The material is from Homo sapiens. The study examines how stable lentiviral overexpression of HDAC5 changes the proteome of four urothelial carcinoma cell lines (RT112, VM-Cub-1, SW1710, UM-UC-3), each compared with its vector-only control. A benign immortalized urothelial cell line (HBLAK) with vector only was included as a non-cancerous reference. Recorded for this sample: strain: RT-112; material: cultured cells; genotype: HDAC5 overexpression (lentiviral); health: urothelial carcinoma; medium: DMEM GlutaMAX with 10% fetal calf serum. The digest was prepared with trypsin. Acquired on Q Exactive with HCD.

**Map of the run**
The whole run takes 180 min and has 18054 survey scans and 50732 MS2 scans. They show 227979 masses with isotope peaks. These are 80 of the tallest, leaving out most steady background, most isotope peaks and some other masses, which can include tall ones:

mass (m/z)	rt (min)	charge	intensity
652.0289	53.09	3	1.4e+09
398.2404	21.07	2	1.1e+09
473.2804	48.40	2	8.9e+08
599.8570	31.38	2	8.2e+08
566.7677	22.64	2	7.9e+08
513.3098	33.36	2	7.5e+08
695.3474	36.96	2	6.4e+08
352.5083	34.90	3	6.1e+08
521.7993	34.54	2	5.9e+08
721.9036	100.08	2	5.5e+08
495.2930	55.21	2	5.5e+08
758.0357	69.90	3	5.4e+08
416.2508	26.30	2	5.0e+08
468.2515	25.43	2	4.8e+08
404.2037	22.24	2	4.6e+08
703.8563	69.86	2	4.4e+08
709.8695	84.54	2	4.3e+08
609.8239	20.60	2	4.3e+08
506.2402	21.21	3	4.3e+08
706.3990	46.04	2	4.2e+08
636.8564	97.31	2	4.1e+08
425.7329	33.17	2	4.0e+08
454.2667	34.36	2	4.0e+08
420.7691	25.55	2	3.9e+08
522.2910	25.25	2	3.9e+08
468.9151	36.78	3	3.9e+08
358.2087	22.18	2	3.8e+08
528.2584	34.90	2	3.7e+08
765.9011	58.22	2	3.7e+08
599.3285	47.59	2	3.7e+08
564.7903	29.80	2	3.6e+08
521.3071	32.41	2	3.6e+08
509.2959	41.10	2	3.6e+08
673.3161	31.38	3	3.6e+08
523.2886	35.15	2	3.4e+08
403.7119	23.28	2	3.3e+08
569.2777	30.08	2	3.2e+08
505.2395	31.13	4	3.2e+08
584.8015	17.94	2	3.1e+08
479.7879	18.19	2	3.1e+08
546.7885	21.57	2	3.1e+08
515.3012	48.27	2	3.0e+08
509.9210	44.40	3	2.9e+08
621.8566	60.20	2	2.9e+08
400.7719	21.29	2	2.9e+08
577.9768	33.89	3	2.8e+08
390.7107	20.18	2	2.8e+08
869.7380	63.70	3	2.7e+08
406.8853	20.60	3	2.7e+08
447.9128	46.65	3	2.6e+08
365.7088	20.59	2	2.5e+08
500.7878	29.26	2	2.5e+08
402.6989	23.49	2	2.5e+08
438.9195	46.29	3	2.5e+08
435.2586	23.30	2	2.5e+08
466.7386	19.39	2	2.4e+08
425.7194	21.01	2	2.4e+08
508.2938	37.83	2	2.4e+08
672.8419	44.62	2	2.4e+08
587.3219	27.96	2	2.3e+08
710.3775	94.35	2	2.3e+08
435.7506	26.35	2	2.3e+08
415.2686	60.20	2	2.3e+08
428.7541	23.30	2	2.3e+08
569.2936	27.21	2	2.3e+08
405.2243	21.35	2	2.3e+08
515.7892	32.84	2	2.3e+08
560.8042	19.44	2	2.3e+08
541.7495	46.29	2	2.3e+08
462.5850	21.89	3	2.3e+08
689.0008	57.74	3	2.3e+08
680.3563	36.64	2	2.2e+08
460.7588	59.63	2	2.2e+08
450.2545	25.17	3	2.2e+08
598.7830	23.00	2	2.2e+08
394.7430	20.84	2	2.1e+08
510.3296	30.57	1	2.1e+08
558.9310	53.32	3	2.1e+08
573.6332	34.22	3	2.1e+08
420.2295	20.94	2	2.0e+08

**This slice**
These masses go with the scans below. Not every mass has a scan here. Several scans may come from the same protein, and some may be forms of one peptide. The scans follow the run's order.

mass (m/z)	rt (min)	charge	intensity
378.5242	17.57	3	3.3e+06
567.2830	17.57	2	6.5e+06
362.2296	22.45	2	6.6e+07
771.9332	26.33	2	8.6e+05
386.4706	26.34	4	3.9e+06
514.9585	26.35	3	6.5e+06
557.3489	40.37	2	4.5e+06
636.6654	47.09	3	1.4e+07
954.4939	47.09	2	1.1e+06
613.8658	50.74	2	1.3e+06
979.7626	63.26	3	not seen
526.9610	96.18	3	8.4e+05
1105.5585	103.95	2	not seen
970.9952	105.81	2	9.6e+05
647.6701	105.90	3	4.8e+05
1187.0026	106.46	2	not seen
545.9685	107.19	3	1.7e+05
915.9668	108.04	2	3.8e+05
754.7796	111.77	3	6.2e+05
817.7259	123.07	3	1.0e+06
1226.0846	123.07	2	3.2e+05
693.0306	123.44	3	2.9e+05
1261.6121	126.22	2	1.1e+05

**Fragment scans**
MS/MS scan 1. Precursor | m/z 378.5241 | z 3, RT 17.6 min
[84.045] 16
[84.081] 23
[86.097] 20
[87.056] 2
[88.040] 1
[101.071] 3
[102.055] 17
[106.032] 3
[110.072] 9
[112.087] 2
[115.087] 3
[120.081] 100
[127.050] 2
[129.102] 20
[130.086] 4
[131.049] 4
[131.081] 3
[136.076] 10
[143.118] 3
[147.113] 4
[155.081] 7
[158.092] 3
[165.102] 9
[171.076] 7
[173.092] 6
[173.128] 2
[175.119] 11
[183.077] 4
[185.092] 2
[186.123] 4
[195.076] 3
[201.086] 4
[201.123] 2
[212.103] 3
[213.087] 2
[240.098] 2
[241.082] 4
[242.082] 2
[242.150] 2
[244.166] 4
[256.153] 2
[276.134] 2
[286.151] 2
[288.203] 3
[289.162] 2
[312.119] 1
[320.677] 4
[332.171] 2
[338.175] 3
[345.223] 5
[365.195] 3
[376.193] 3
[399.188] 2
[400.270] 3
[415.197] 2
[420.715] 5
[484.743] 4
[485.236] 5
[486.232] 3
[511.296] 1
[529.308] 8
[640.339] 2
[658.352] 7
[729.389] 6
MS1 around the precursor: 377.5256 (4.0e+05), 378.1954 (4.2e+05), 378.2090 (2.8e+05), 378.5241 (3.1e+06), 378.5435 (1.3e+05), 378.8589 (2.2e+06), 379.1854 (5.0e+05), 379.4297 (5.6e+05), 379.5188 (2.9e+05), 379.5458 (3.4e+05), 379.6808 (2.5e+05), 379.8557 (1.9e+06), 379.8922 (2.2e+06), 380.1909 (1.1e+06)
Assignment: FQEAEERPK 99%
Ions assigned:
- imm(E-H2O), 84.045
- imm(K-NH3), 84.081
- imm(Q), 101.071
- imm(E), 102.055
- imm(R-NH3), 112.087
- imm(F), 120.081
- y1-H2O+, 129.102
- y1-NH3+, 130.086
- y1+, 147.113
- internal EA-CO, 173.092
- internal EA-H2O, 183.077
- internal EA, 201.086
- y2+, 244.166
- y4-H2O++, 256.153
- b2+, 276.134
- internal ER, 286.151
- y5-H2O++, 320.677
- y6++, 365.195
- y3+, 400.270
- internal EER, 415.197
- y7-H2O++, 420.715
- y8-H2O++, 484.743
- y8-NH3++, 485.236
- internal AEER, 486.232
- y4-H2O+, 511.296
- y4+, 529.308
- y5-H2O+, 640.339
- y5+, 658.352
- y6+, 729.389

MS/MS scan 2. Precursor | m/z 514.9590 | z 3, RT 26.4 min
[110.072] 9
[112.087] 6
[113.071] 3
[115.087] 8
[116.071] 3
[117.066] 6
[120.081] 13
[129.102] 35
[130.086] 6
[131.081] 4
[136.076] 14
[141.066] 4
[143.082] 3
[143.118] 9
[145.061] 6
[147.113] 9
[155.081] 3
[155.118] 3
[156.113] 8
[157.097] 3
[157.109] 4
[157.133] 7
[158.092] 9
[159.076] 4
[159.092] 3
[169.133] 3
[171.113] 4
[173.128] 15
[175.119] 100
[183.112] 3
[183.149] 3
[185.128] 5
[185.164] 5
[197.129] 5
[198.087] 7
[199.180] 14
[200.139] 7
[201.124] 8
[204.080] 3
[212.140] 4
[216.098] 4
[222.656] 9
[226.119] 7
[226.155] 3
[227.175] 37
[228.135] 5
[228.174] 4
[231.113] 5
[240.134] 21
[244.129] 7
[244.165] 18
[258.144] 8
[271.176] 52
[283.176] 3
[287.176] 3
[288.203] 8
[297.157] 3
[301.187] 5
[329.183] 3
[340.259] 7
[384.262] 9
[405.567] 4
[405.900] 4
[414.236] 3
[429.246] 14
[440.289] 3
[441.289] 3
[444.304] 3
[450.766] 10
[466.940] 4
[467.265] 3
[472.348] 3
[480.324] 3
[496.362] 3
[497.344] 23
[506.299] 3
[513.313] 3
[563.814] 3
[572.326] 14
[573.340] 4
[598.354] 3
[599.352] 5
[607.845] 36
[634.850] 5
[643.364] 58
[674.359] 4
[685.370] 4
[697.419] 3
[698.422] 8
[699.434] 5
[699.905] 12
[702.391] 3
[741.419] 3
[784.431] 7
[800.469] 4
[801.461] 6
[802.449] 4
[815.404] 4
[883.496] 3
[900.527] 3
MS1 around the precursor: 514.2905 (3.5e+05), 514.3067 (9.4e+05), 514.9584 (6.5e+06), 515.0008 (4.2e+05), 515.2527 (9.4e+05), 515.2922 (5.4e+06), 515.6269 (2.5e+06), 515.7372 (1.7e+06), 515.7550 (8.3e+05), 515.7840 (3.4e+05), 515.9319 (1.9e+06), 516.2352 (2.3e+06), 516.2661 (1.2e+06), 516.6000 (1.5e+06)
Assignment: GSLAADKVVEEIRR 99%
Ions assigned:
- imm(R-NH3), 112.087
- a2+, 117.066
- b2+, 145.061
- y1-H2O+, 157.109
- y1-NH3+, 158.092
- y1+, 175.119
- y3++, 222.656
- b3-H2O+, 240.134
- b3+, 258.144
- y4++, 287.176
- a4+, 301.187
- b4+, 329.183
- internal ADKV, 414.236
- y11+++, 429.246
- y3+, 444.304
- y7++, 450.766
- y12+++, 466.940
- y8-NH3++, 506.299
- y9-NH3++, 563.814
- y9++, 572.326
- y4+, 573.340
- y10++, 607.845
- y11-NH3++, 634.850
- y11++, 643.364
- y12++, 699.905
- y5+, 702.391
- y6-NH3+, 784.431
- y6+, 801.461
- y7-NH3+, 883.496
- y7+, 900.527

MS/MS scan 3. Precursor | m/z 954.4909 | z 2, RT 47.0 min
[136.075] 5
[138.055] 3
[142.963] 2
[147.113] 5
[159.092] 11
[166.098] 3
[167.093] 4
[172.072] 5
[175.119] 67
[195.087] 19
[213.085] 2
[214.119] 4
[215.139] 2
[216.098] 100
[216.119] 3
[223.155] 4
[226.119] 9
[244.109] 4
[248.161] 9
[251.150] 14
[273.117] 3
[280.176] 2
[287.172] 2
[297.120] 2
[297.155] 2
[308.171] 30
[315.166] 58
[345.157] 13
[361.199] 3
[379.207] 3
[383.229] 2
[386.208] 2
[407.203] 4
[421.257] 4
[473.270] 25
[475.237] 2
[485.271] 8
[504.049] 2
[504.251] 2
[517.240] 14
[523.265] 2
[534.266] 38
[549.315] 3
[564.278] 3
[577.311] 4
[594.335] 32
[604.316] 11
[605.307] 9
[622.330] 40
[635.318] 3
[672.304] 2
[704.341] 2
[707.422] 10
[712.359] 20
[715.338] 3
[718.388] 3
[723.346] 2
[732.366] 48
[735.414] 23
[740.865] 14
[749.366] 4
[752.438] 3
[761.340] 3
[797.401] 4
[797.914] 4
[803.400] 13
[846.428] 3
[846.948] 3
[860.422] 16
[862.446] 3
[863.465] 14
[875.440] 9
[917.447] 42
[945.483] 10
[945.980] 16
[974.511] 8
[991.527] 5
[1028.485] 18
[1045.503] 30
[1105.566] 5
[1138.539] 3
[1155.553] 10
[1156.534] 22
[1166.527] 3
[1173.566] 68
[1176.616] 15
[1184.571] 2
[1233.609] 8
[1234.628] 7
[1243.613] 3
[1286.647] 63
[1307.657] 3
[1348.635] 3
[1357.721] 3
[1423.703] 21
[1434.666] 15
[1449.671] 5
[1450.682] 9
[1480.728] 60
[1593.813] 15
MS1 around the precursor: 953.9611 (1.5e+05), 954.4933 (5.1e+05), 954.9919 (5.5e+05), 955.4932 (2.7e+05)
Assignment: TNVLGHLQQGGAPTPFDR 99%
Ions assigned:
- internal GH-CO, 167.093
- y1+, 175.119
- internal GH, 195.087
- internal NV, 214.119
- b2+, 216.098
- internal HL-CO, 223.155
- internal GAP, 226.119
- internal HL, 251.150
- y2-NH3+, 273.117
- a3+, 287.172
- b3-H2O+, 297.155
- internal LGH, 308.171
- b3+, 315.166
- internal HLQ, 379.207
- internal LGHL, 421.257
- b5+, 485.271
- y4-NH3+, 517.240
- y4+, 534.266
- a6+, 594.335
- b6-H2O+, 604.316
- b6-NH3+, 605.307
- b6+, 622.330
- y5+, 635.318
- a7+, 707.422
- y13++, 712.359
- y6-NH3+, 715.338
- b7-NH3+, 718.388
- y6+, 732.366
- b7+, 735.414
- y14++, 740.865
- y15++, 797.401
- y7+, 803.400
- y16++, 846.948
- y8+, 860.422
- b8+, 863.465
- y9+, 917.447
- precursor-H2O++, 945.483
- precursor-NH3++, 945.980
- b9-NH3+, 974.511
- b9+, 991.527
- y10-NH3+, 1028.485
- y10+, 1045.503
- b11+, 1105.566
- y11-H2O+, 1155.553
- y11-NH3+, 1156.534
- y11+, 1173.566
- b12+, 1176.616
- y12+, 1286.647
- y13+, 1423.703
- y14+, 1480.728
- y15+, 1593.813

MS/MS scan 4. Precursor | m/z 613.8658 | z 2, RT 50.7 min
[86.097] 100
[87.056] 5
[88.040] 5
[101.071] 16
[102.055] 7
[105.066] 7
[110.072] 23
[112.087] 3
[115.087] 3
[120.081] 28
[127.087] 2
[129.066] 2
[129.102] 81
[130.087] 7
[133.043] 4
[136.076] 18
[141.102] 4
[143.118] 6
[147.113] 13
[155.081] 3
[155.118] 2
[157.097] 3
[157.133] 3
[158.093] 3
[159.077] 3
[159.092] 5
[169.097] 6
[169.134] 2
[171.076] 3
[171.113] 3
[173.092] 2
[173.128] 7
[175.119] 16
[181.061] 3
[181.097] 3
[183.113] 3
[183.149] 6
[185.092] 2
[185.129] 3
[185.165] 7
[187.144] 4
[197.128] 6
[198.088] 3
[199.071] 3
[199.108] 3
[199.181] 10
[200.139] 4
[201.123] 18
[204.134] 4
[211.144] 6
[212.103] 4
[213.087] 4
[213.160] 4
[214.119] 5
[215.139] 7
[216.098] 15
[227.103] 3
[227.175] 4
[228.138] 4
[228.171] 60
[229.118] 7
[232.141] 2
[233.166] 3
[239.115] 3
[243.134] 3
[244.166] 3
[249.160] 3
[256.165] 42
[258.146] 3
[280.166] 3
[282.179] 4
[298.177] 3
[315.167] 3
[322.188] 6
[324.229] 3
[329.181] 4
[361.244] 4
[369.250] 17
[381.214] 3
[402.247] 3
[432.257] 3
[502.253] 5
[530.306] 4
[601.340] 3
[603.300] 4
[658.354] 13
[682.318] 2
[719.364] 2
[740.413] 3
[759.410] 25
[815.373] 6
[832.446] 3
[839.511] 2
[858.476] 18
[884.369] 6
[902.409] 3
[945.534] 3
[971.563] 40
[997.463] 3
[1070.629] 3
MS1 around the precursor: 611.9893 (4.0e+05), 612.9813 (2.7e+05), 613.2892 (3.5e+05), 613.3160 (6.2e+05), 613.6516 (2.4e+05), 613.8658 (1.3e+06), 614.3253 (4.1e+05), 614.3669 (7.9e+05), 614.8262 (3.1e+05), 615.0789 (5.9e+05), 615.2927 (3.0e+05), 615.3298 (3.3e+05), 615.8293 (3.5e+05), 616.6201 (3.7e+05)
Assignment: [Carbamidomethyl]-VVLVTGAGAGLGR 85%
Ions assigned:
- imm(L/I), 86.097
- internal GA-CO, 101.071
- imm(R-NH3), 112.087
- internal GA, 129.066
- a1+, 129.102
- internal GL-CO, 143.118
- b1+, 157.097
- y1-NH3+, 158.093
- internal TG, 159.077
- internal GL, 171.113
- internal VT-CO, 173.128
- y1+, 175.119
- internal VT-H2O, 183.113
- internal VL-CO, 185.165
- internal VT, 201.123
- internal VL, 213.160
- a2+, 228.171
- y2+, 232.141
- b2+, 256.165
- internal VTG, 258.146
- internal VTGA, 329.181
- b3+, 369.250
- y4+, 402.247
- y6+, 530.306
- y7+, 601.340
- y9+, 759.410
- y10+, 858.476
- y11+, 971.563
- y12+, 1070.629

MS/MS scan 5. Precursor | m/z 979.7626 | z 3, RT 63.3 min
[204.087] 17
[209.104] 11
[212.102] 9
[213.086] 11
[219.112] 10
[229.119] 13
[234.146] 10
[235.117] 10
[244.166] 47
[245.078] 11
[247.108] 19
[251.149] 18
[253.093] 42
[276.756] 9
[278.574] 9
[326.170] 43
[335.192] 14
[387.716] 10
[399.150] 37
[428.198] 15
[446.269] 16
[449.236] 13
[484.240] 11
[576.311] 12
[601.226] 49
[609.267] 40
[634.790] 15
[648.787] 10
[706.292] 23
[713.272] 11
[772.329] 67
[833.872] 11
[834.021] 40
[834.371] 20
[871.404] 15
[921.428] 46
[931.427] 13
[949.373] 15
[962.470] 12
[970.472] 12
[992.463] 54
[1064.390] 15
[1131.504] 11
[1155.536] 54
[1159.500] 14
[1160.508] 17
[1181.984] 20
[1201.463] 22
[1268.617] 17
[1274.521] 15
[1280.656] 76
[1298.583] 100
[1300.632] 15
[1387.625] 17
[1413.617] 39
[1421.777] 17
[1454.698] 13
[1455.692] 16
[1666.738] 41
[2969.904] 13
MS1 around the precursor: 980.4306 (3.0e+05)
Assignment: DLPIHAC[Carbamidomethyl]SYC[Carbamidomethyl]GIHDPAC[Carbamidomethyl]VVYC[Carbamidomethyl]NTSK 99%
Ions assigned:
- b2+, 229.119
- y2+, 234.146
- b3+, 326.170
- y3+, 335.192
- internal PAC[Carbamidomethyl]V, 428.198
- y4+, 449.236
- b5+, 576.311
- y5+, 609.267
- y6+, 772.329
- y7+, 871.404
- y8+, 970.472
- b11+, 1274.521
- y11+, 1298.583
- b12+, 1387.625
- y12+, 1413.617

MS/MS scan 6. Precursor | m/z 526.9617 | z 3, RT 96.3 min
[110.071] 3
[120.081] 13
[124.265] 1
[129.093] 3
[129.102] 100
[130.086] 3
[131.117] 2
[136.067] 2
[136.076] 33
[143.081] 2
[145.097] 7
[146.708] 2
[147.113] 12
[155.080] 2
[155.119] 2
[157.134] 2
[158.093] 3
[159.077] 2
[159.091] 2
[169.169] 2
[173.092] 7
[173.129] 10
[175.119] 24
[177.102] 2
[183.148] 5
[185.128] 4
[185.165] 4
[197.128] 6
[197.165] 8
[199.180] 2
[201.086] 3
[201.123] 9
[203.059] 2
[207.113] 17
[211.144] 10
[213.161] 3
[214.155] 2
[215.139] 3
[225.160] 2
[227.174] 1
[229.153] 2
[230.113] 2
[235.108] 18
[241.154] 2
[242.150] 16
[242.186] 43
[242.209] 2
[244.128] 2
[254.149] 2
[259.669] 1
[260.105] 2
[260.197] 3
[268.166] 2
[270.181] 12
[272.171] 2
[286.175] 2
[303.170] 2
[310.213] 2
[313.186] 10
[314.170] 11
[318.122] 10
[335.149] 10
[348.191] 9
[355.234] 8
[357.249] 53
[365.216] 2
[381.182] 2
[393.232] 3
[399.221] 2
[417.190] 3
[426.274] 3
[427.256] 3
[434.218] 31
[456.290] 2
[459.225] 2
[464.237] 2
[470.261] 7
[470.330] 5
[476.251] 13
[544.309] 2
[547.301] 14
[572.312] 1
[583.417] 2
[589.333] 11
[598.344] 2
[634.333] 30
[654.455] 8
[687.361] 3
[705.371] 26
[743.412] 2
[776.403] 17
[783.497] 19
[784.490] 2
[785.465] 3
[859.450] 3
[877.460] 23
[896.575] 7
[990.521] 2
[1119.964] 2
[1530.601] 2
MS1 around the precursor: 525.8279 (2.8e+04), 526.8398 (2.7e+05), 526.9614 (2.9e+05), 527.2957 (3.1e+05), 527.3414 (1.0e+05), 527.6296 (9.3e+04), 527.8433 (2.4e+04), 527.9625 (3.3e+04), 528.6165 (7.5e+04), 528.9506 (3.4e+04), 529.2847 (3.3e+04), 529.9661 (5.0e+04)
Assignment: YAIQLITAASLVC[Carbamidomethyl]R 99%
Ions assigned:
- imm(Y), 136.076
- y1-NH3+, 158.093
- y1+, 175.119
- a2+, 207.113
- internal AAS, 230.113
- b2+, 235.108
- internal TAA, 244.128
- internal ITA-H2O, 268.166
- internal ITA, 286.175
- internal AIQ, 313.186
- y2-NH3+, 318.122
- y2+, 335.149
- b3+, 348.191
- internal IQL, 355.234
- y3-NH3+, 417.190
- internal AIQL, 426.274
- y3+, 434.218
- b4-NH3+, 459.225
- b4+, 476.251
- y4+, 547.301
- b5-NH3+, 572.312
- b5+, 589.333
- y5+, 634.333
- y6-H2O+, 687.361
- y6+, 705.371
- y7+, 776.403
- y8-H2O+, 859.450
- y8+, 877.460

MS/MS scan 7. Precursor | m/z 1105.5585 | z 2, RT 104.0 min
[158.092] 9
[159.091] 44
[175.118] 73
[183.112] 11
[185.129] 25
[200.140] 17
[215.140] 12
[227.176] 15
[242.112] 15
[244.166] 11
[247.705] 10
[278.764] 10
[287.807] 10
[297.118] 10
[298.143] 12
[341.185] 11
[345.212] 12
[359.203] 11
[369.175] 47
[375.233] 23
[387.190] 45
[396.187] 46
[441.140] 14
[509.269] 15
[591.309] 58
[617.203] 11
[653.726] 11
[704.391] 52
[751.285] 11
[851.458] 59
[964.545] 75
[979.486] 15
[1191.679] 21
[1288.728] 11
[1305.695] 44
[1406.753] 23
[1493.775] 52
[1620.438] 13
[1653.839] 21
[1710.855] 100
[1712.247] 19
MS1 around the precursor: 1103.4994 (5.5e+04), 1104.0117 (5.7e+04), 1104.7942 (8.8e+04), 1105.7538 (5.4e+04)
Assignment: IADSIGC[Carbamidomethyl]STNNILFLTDVTR 99%
Ions assigned:
- y1-NH3+, 158.092
- y1+, 175.118
- b2+, 185.129
- internal LT, 215.140
- internal IL, 227.176
- b4-H2O+, 369.175
- y3+, 375.233
- b4+, 387.190
- y5+, 591.309
- y6+, 704.391
- y7+, 851.458
- y8+, 964.545
- y10+, 1191.679
- y11+, 1305.695
- y12+, 1406.753
- y13+, 1493.775
- y14+, 1653.839
- y15+, 1710.855

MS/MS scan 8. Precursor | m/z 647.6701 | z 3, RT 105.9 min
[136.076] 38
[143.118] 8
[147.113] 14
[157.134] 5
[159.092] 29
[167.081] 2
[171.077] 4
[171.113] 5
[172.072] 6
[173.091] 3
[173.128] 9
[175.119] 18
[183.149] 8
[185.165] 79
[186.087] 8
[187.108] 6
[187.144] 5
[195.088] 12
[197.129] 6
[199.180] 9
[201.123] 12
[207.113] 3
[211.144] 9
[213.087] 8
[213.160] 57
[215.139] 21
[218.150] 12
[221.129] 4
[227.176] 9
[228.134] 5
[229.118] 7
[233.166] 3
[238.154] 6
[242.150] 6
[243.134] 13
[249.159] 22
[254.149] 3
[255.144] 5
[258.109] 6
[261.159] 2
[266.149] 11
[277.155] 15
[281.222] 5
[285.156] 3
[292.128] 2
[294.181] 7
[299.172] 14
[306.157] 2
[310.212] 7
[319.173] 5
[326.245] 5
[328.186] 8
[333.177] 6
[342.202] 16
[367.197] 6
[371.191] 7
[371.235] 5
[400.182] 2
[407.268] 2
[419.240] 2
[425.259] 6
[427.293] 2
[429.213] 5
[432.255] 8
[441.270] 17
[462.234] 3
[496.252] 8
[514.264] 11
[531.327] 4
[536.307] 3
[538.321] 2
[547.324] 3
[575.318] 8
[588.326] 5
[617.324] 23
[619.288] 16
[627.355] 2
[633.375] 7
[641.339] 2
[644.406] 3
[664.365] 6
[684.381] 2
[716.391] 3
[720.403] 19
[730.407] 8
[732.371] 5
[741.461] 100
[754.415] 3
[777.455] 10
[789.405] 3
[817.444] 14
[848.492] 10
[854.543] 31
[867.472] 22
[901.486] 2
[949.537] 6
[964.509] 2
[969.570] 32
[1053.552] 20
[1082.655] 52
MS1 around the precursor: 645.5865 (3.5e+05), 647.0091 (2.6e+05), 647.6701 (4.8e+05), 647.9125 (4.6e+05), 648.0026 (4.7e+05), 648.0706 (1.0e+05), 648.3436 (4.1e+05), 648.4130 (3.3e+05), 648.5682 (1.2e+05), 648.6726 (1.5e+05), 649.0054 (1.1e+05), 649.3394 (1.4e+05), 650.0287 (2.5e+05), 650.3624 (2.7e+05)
Assignment: IYLGQLEC[Carbamidomethyl]FSLGNLDAK 90%
Ions assigned:
- imm(Y), 136.076
- y1+, 147.113
- y2-NH3+, 201.123
- y2+, 218.150
- a2+, 249.159
- b2+, 277.155
- y3+, 333.177
- a5+, 547.324
- b5+, 575.318
- y6+, 617.324
- y7+, 730.407
- b7+, 817.444
- y9+, 964.509
Likely also present: VILDLPLVIGSR, charge 2, m/z 647.91; its peaks: y1+ 175.119, b2+ 213.160, y3+ 319.173, b3+ 326.245, y4+ 432.255, b4+ 441.270, y5+ 531.327, y6+ 644.406, y7+ 741.461, y8+ 854.543, y9+ 969.570, y10+ 1082.655

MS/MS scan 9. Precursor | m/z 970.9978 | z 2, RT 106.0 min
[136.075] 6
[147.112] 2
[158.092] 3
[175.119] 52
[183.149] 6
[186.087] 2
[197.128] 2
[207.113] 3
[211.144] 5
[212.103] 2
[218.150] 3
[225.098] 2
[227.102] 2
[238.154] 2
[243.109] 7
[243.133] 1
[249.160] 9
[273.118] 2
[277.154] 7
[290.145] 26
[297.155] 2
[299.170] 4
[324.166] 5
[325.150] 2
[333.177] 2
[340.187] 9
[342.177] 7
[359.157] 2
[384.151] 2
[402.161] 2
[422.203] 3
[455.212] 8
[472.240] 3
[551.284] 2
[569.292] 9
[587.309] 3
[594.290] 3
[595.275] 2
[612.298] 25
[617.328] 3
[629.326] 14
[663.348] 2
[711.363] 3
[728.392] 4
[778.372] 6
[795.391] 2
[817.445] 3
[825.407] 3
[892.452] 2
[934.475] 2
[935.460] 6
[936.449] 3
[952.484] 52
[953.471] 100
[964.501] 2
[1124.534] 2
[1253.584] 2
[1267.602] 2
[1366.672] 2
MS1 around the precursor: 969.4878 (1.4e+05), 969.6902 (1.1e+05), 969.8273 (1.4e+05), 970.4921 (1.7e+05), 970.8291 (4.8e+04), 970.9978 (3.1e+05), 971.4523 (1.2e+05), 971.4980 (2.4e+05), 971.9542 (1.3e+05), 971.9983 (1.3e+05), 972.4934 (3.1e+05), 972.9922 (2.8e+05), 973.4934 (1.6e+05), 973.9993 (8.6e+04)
The same neutral mass as scan 8, in a different charge state and at about the same time. Shared peaks include that scan's b2+, b7+, y1+, y2+, y3+, y6+ and y9+.
Assignment: IYLGQLEC[Carbamidomethyl]FSLGNLDAK 90%
Ions assigned:
- imm(Y), 136.075
- y1+, 147.112
- y2+, 218.150
- a2+, 249.160
- b2+, 277.154
- y3+, 333.177
- y6+, 617.328
- b7+, 817.445
- y9+, 964.501
- b9+, 1124.534
- y11+, 1253.584
- y12+, 1366.672

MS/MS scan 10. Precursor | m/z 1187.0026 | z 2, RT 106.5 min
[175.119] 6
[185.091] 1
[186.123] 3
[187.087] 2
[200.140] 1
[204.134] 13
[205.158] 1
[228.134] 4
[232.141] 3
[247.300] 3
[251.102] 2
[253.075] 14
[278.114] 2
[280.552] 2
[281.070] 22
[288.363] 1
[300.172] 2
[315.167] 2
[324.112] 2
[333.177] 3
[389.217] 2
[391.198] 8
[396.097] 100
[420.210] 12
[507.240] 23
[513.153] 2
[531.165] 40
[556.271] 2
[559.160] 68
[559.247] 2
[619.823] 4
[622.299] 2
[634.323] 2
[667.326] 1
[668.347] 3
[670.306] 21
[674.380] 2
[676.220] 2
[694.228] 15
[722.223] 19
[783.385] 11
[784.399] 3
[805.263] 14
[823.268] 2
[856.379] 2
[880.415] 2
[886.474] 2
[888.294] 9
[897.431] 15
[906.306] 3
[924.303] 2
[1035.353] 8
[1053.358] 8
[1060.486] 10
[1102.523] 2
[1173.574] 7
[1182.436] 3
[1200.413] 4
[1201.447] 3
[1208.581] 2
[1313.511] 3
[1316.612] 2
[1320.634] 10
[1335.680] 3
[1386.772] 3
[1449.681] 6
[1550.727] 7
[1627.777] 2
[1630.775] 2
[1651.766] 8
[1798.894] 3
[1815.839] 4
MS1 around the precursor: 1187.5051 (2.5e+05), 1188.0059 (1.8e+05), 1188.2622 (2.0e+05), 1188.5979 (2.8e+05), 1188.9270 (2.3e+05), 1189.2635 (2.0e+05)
Assignment: C[Pyro-carbamidomethyl]HDYYTTEFLYNLYSSEGK 75%
Ions assigned:
- y2-H2O+, 186.123
- internal NL-CO, 200.140
- y2+, 204.134
- internal NL, 228.134
- internal YS, 251.102
- a2+, 253.075
- internal YN, 278.114
- b2+, 281.070
- y3-H2O+, 315.167
- y3+, 333.177
- internal LYN, 391.198
- b3+, 396.097
- y4+, 420.210
- y5+, 507.240
- a4+, 531.165
- b4+, 559.160
- y6+, 670.306
- a5+, 694.228
- b5+, 722.223
- y7+, 783.385
- b6-H2O+, 805.263
- b6+, 823.268
- y8-NH3+, 880.415
- y8+, 897.431
- b7-H2O+, 906.306
- b7+, 924.303
- b8-H2O+, 1035.353
- b8+, 1053.358
- y9+, 1060.486
- y10+, 1173.574
- b9-H2O+, 1182.436
- b9+, 1200.413
- b10+, 1313.511
- y11+, 1320.634
- y12+, 1449.681
- y13+, 1550.727
- y14+, 1651.766

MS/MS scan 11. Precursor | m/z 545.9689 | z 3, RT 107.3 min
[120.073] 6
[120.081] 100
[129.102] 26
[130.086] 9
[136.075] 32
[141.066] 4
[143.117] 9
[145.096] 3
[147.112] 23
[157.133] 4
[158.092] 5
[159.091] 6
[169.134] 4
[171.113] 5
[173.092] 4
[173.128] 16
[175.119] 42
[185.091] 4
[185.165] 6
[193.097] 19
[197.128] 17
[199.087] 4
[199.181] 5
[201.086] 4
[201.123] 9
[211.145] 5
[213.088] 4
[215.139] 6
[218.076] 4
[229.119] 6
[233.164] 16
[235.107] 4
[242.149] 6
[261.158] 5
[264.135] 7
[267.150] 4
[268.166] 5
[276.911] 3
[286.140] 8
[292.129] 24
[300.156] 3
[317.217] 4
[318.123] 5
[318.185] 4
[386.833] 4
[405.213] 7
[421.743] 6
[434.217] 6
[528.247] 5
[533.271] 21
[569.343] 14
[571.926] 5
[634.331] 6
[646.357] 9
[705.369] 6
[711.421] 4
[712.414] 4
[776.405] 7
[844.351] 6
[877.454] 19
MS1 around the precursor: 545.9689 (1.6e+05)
Compared with scan 6, this peptide measures about 57.02 Da heavier. The peaks in common include scan 6's y1+, y3+, y5+, y6+, y7+ and y8+. Moved by the same mass: that scan's b2+ to 292.129, b3+ to 405.213, b4+ to 533.271, b5+ to 646.357.
Assignment: [Carbamidomethyl]-YAIQLITAASLVC[Carbamidomethyl]R 70%
Ions assigned:
- imm(Y), 136.075
- y1-NH3+, 158.092
- y1+, 175.119
- a1+, 193.097
- a2+, 264.135
- b2+, 292.129
- y2-NH3+, 318.123
- b3+, 405.213
- y3+, 434.217
- b4+, 533.271
- y5+, 634.331
- b5+, 646.357
- y6+, 705.369
- y7+, 776.405
- y8+, 877.454

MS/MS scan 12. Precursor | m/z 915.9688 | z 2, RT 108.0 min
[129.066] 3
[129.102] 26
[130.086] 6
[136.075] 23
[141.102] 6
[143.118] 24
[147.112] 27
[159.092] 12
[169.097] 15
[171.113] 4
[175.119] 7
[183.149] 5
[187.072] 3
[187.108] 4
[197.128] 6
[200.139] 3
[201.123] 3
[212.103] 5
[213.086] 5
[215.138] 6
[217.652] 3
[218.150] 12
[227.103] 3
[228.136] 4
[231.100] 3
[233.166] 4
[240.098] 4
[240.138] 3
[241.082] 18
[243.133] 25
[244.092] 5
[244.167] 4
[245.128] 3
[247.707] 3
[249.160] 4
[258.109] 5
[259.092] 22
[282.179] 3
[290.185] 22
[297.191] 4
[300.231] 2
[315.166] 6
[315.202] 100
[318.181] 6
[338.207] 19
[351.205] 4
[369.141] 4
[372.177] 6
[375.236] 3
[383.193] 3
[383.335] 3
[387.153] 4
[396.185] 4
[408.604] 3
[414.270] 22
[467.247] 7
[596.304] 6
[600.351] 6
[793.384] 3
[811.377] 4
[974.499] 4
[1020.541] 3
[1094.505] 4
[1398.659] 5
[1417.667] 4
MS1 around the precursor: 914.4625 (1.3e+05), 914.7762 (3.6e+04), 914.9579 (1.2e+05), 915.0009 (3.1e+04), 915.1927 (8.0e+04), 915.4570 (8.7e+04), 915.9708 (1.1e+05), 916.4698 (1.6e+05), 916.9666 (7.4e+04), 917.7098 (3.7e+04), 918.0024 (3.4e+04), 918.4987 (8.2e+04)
Assignment: [Gln->pyro-Glu]-QIIEEQSGSYIWVPAK 99%
Ions assigned:
- y1-H2O+, 129.102
- y1-NH3+, 130.086
- imm(Y), 136.075
- internal PA-CO, 141.102
- y1+, 147.112
- imm(W), 159.092
- internal PA, 169.097
- a2+, 197.128
- y2-H2O+, 200.139
- y2-NH3+, 201.123
- internal IE-CO, 215.138
- y2+, 218.150
- internal EE-CO, 231.100
- internal EQ-H2O, 240.098
- internal EE-H2O, 241.082
- internal IE, 243.133
- internal EQ, 258.109
- internal EE, 259.092
- y3-H2O+, 297.191
- y3+, 315.202
- b3+, 338.207
- internal EEQ-H2O, 369.141
- internal IEE, 372.177
- internal EEQ, 387.153
- y4+, 414.270
- b4+, 467.247
- y5+, 600.351
- b7-H2O+, 793.384
- b7+, 811.377
- y9+, 1020.541
- b12+, 1417.667

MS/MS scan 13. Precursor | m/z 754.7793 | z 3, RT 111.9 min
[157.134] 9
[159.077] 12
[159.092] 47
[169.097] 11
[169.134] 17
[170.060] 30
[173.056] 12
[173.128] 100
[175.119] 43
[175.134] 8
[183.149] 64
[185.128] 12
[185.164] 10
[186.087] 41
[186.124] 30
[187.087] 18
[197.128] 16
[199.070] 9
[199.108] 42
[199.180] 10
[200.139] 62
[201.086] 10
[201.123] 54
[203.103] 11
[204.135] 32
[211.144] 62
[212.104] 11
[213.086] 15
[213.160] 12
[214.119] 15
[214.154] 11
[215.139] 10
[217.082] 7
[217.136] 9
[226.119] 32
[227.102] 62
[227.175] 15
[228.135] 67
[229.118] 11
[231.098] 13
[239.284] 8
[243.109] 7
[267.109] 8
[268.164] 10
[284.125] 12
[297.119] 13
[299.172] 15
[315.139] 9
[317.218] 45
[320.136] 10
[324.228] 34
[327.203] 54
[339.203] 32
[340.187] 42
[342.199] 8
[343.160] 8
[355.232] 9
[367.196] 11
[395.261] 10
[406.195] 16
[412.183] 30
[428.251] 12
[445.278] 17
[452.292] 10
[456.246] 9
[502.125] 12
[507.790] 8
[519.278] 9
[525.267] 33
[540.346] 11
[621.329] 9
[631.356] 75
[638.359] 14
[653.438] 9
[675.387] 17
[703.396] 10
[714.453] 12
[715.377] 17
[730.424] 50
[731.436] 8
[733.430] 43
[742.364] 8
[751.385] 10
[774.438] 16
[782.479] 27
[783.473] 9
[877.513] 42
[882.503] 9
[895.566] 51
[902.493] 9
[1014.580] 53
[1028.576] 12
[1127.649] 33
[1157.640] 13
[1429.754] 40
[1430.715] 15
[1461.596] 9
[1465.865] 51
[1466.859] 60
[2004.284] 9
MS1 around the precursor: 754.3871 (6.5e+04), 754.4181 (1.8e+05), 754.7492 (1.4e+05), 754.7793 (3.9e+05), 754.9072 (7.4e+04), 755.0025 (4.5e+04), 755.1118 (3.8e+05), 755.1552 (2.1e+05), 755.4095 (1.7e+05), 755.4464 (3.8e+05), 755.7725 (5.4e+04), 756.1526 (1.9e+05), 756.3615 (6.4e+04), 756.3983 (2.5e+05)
Assignment: IKVVNVELPIEANLVWQLGK 98%
Ions assigned:
- imm(W), 159.092
- y2-H2O+, 186.124
- y2+, 204.135
- y3+, 317.218
- b3-NH3+, 324.228
- y4-NH3+, 428.251
- y4+, 445.278
- y5+, 631.356
- b6+, 653.438
- y12-H2O++, 675.387
- y6+, 730.424
- b7+, 782.479
- b8+, 895.566
- y9+, 1028.576
- y10+, 1157.640

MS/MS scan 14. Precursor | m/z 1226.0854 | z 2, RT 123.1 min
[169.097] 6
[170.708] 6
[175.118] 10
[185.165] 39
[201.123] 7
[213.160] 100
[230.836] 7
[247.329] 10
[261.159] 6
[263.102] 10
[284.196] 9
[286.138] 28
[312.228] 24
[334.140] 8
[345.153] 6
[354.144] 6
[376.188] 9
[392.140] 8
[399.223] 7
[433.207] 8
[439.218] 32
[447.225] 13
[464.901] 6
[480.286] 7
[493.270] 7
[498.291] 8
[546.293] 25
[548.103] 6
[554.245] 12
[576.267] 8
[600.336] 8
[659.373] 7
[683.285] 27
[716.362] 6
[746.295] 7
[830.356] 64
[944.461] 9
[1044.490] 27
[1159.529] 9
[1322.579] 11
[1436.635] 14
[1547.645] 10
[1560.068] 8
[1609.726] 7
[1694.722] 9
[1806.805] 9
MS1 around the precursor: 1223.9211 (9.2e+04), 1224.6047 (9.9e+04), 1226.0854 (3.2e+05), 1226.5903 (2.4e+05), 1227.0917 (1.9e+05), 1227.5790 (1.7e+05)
Assignment: VLVADFLEQNYDTIFEDYEK 99%
Ions assigned:
- a2+, 185.165
- b2+, 213.160
- internal FL, 261.159
- internal DF, 263.102
- internal LVA, 284.196
- internal VAD, 286.138
- b3+, 312.228
- internal ADF, 334.140
- internal DFL, 376.188
- internal LVAD, 399.223
- internal VADF, 433.207
- y3+, 439.218
- internal ADFL, 447.225
- b5-H2O+, 480.286
- b5+, 498.291
- y4+, 554.245
- y5+, 683.285
- y6+, 830.356
- y8+, 1044.490
- y10+, 1322.579
- y12-NH3+, 1547.645
- y14+, 1806.805

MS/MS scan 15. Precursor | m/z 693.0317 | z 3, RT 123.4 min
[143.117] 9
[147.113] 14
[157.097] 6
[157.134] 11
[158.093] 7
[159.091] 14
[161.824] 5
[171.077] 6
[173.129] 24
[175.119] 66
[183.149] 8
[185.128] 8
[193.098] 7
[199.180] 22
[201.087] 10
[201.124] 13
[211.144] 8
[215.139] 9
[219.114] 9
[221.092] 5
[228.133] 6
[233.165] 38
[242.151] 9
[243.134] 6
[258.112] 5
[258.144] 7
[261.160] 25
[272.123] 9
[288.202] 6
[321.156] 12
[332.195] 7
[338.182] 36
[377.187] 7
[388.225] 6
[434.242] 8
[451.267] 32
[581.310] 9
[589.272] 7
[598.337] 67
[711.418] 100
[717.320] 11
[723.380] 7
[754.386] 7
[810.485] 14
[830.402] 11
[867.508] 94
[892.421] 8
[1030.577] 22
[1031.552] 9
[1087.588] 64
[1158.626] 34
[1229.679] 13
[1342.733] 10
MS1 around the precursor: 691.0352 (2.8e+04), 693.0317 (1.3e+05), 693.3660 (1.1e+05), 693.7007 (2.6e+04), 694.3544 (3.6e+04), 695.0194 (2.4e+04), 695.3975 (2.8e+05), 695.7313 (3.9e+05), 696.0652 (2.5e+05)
Assignment: GATSAEAFLAAGYGVLFLYR 99%
Ions assigned:
- internal GV, 157.097
- internal LA-CO, 157.134
- y1-NH3+, 158.093
- y1+, 175.119
- internal LA, 185.128
- internal GY-CO, 193.098
- internal AE, 201.087
- internal AF, 219.114
- internal GY, 221.092
- internal FL-CO, 233.165
- internal FL, 261.160
- internal AEA, 272.123
- y2-NH3+, 321.156
- internal AFL, 332.195
- y2+, 338.182
- y3-NH3+, 434.242
- y3+, 451.267
- y4-NH3+, 581.310
- y4+, 598.337
- y5+, 711.418
- b8-H2O+, 717.320
- y6+, 810.485
- b9-H2O+, 830.402
- y7+, 867.508
- y8+, 1030.577
- y9+, 1087.588
- y10+, 1158.626
- y11+, 1229.679
- y12+, 1342.733

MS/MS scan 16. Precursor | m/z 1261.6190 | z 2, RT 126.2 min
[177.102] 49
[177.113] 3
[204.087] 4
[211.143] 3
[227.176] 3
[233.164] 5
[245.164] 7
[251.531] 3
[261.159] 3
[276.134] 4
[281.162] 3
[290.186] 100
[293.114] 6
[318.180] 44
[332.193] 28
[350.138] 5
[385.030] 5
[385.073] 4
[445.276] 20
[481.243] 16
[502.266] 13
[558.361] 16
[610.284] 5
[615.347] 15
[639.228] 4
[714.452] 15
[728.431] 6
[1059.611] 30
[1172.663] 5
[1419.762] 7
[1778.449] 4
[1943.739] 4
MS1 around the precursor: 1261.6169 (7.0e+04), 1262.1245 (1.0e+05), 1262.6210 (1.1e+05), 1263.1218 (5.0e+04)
Assignment: [Carbamidomethyl]-FIYEGSSDFSC[Carbamidomethyl]LPTFGVIIGQK 40%
Ions assigned:
- a1+, 177.102
- internal LP, 211.143
- internal II, 227.176
- a2+, 290.186
- internal YE, 293.114
- b2+, 318.180
- y3+, 332.193
- y4+, 445.276
- b3+, 481.243
- internal PTFGV, 502.266
- y5+, 558.361
- b4+, 610.284
- internal PTFGVI, 615.347
- y7+, 714.452
- y10+, 1059.611
- y13+, 1419.762

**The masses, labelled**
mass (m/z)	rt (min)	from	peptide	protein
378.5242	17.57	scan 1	FQEAEERPK	HSPH1
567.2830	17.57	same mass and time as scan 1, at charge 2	FQEAEERPK	HSPH1
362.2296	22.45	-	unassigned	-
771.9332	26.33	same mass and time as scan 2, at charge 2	GSLAADKVVEEIRR	HSD17B4
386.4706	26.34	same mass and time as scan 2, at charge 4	GSLAADKVVEEIRR	HSD17B4
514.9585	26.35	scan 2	GSLAADKVVEEIRR	HSD17B4
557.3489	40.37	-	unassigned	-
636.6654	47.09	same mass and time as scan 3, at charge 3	TNVLGHLQQGGAPTPFDR	PFKL
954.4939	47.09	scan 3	TNVLGHLQQGGAPTPFDR	PFKL
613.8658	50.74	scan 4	[Carbamidomethyl]-VVLVTGAGAGLGR	HSD17B4
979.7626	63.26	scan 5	DLPIHAC[Carbamidomethyl]SYC[Carbamidomethyl]GIHDPAC[Carbamidomethyl]VVYC[Carbamidomethyl]NTSK	UPF1
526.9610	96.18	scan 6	YAIQLITAASLVC[Carbamidomethyl]R	RUVBL2
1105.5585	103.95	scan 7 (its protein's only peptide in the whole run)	IADSIGC[Carbamidomethyl]STNNILFLTDVTR	ENOPH1 (rests on one peptide)
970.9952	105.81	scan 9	IYLGQLEC[Carbamidomethyl]FSLGNLDAK	GMDS
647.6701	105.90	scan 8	IYLGQLEC[Carbamidomethyl]FSLGNLDAK	GMDS
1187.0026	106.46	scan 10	C[Pyro-carbamidomethyl]HDYYTTEFLYNLYSSEGK (uncertain)	PFKL, if the peptide is right
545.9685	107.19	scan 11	[Carbamidomethyl]-YAIQLITAASLVC[Carbamidomethyl]R (uncertain)	RUVBL2, if the peptide is right
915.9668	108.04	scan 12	[Gln->pyro-Glu]-QIIEEQSGSYIWVPAK	DLG1
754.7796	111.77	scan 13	IKVVNVELPIEANLVWQLGK	HSPH1
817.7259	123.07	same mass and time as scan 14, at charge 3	VLVADFLEQNYDTIFEDYEK	CAB39L
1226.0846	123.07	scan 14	VLVADFLEQNYDTIFEDYEK	CAB39L
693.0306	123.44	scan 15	GATSAEAFLAAGYGVLFLYR	PPCS
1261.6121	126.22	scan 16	[Carbamidomethyl]-FIYEGSSDFSC[Carbamidomethyl]LPTFGVIIGQK (only a guess)	HSD17B4, if the peptide is right

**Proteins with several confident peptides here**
- Scans 1 and 13: 2 peptides of Heat shock protein 105 kDa (HSPH1, Q92598). These scans cover residues 589-608 and 706-714 of its 858 residues.
- Scans 2 and 4: 2 peptides of Peroxisomal multifunctional enzyme type 2 (HSD17B4, P51659). These scans cover residues 11-23 and 51-64 of its 736 residues. Scan 16 may belong here too.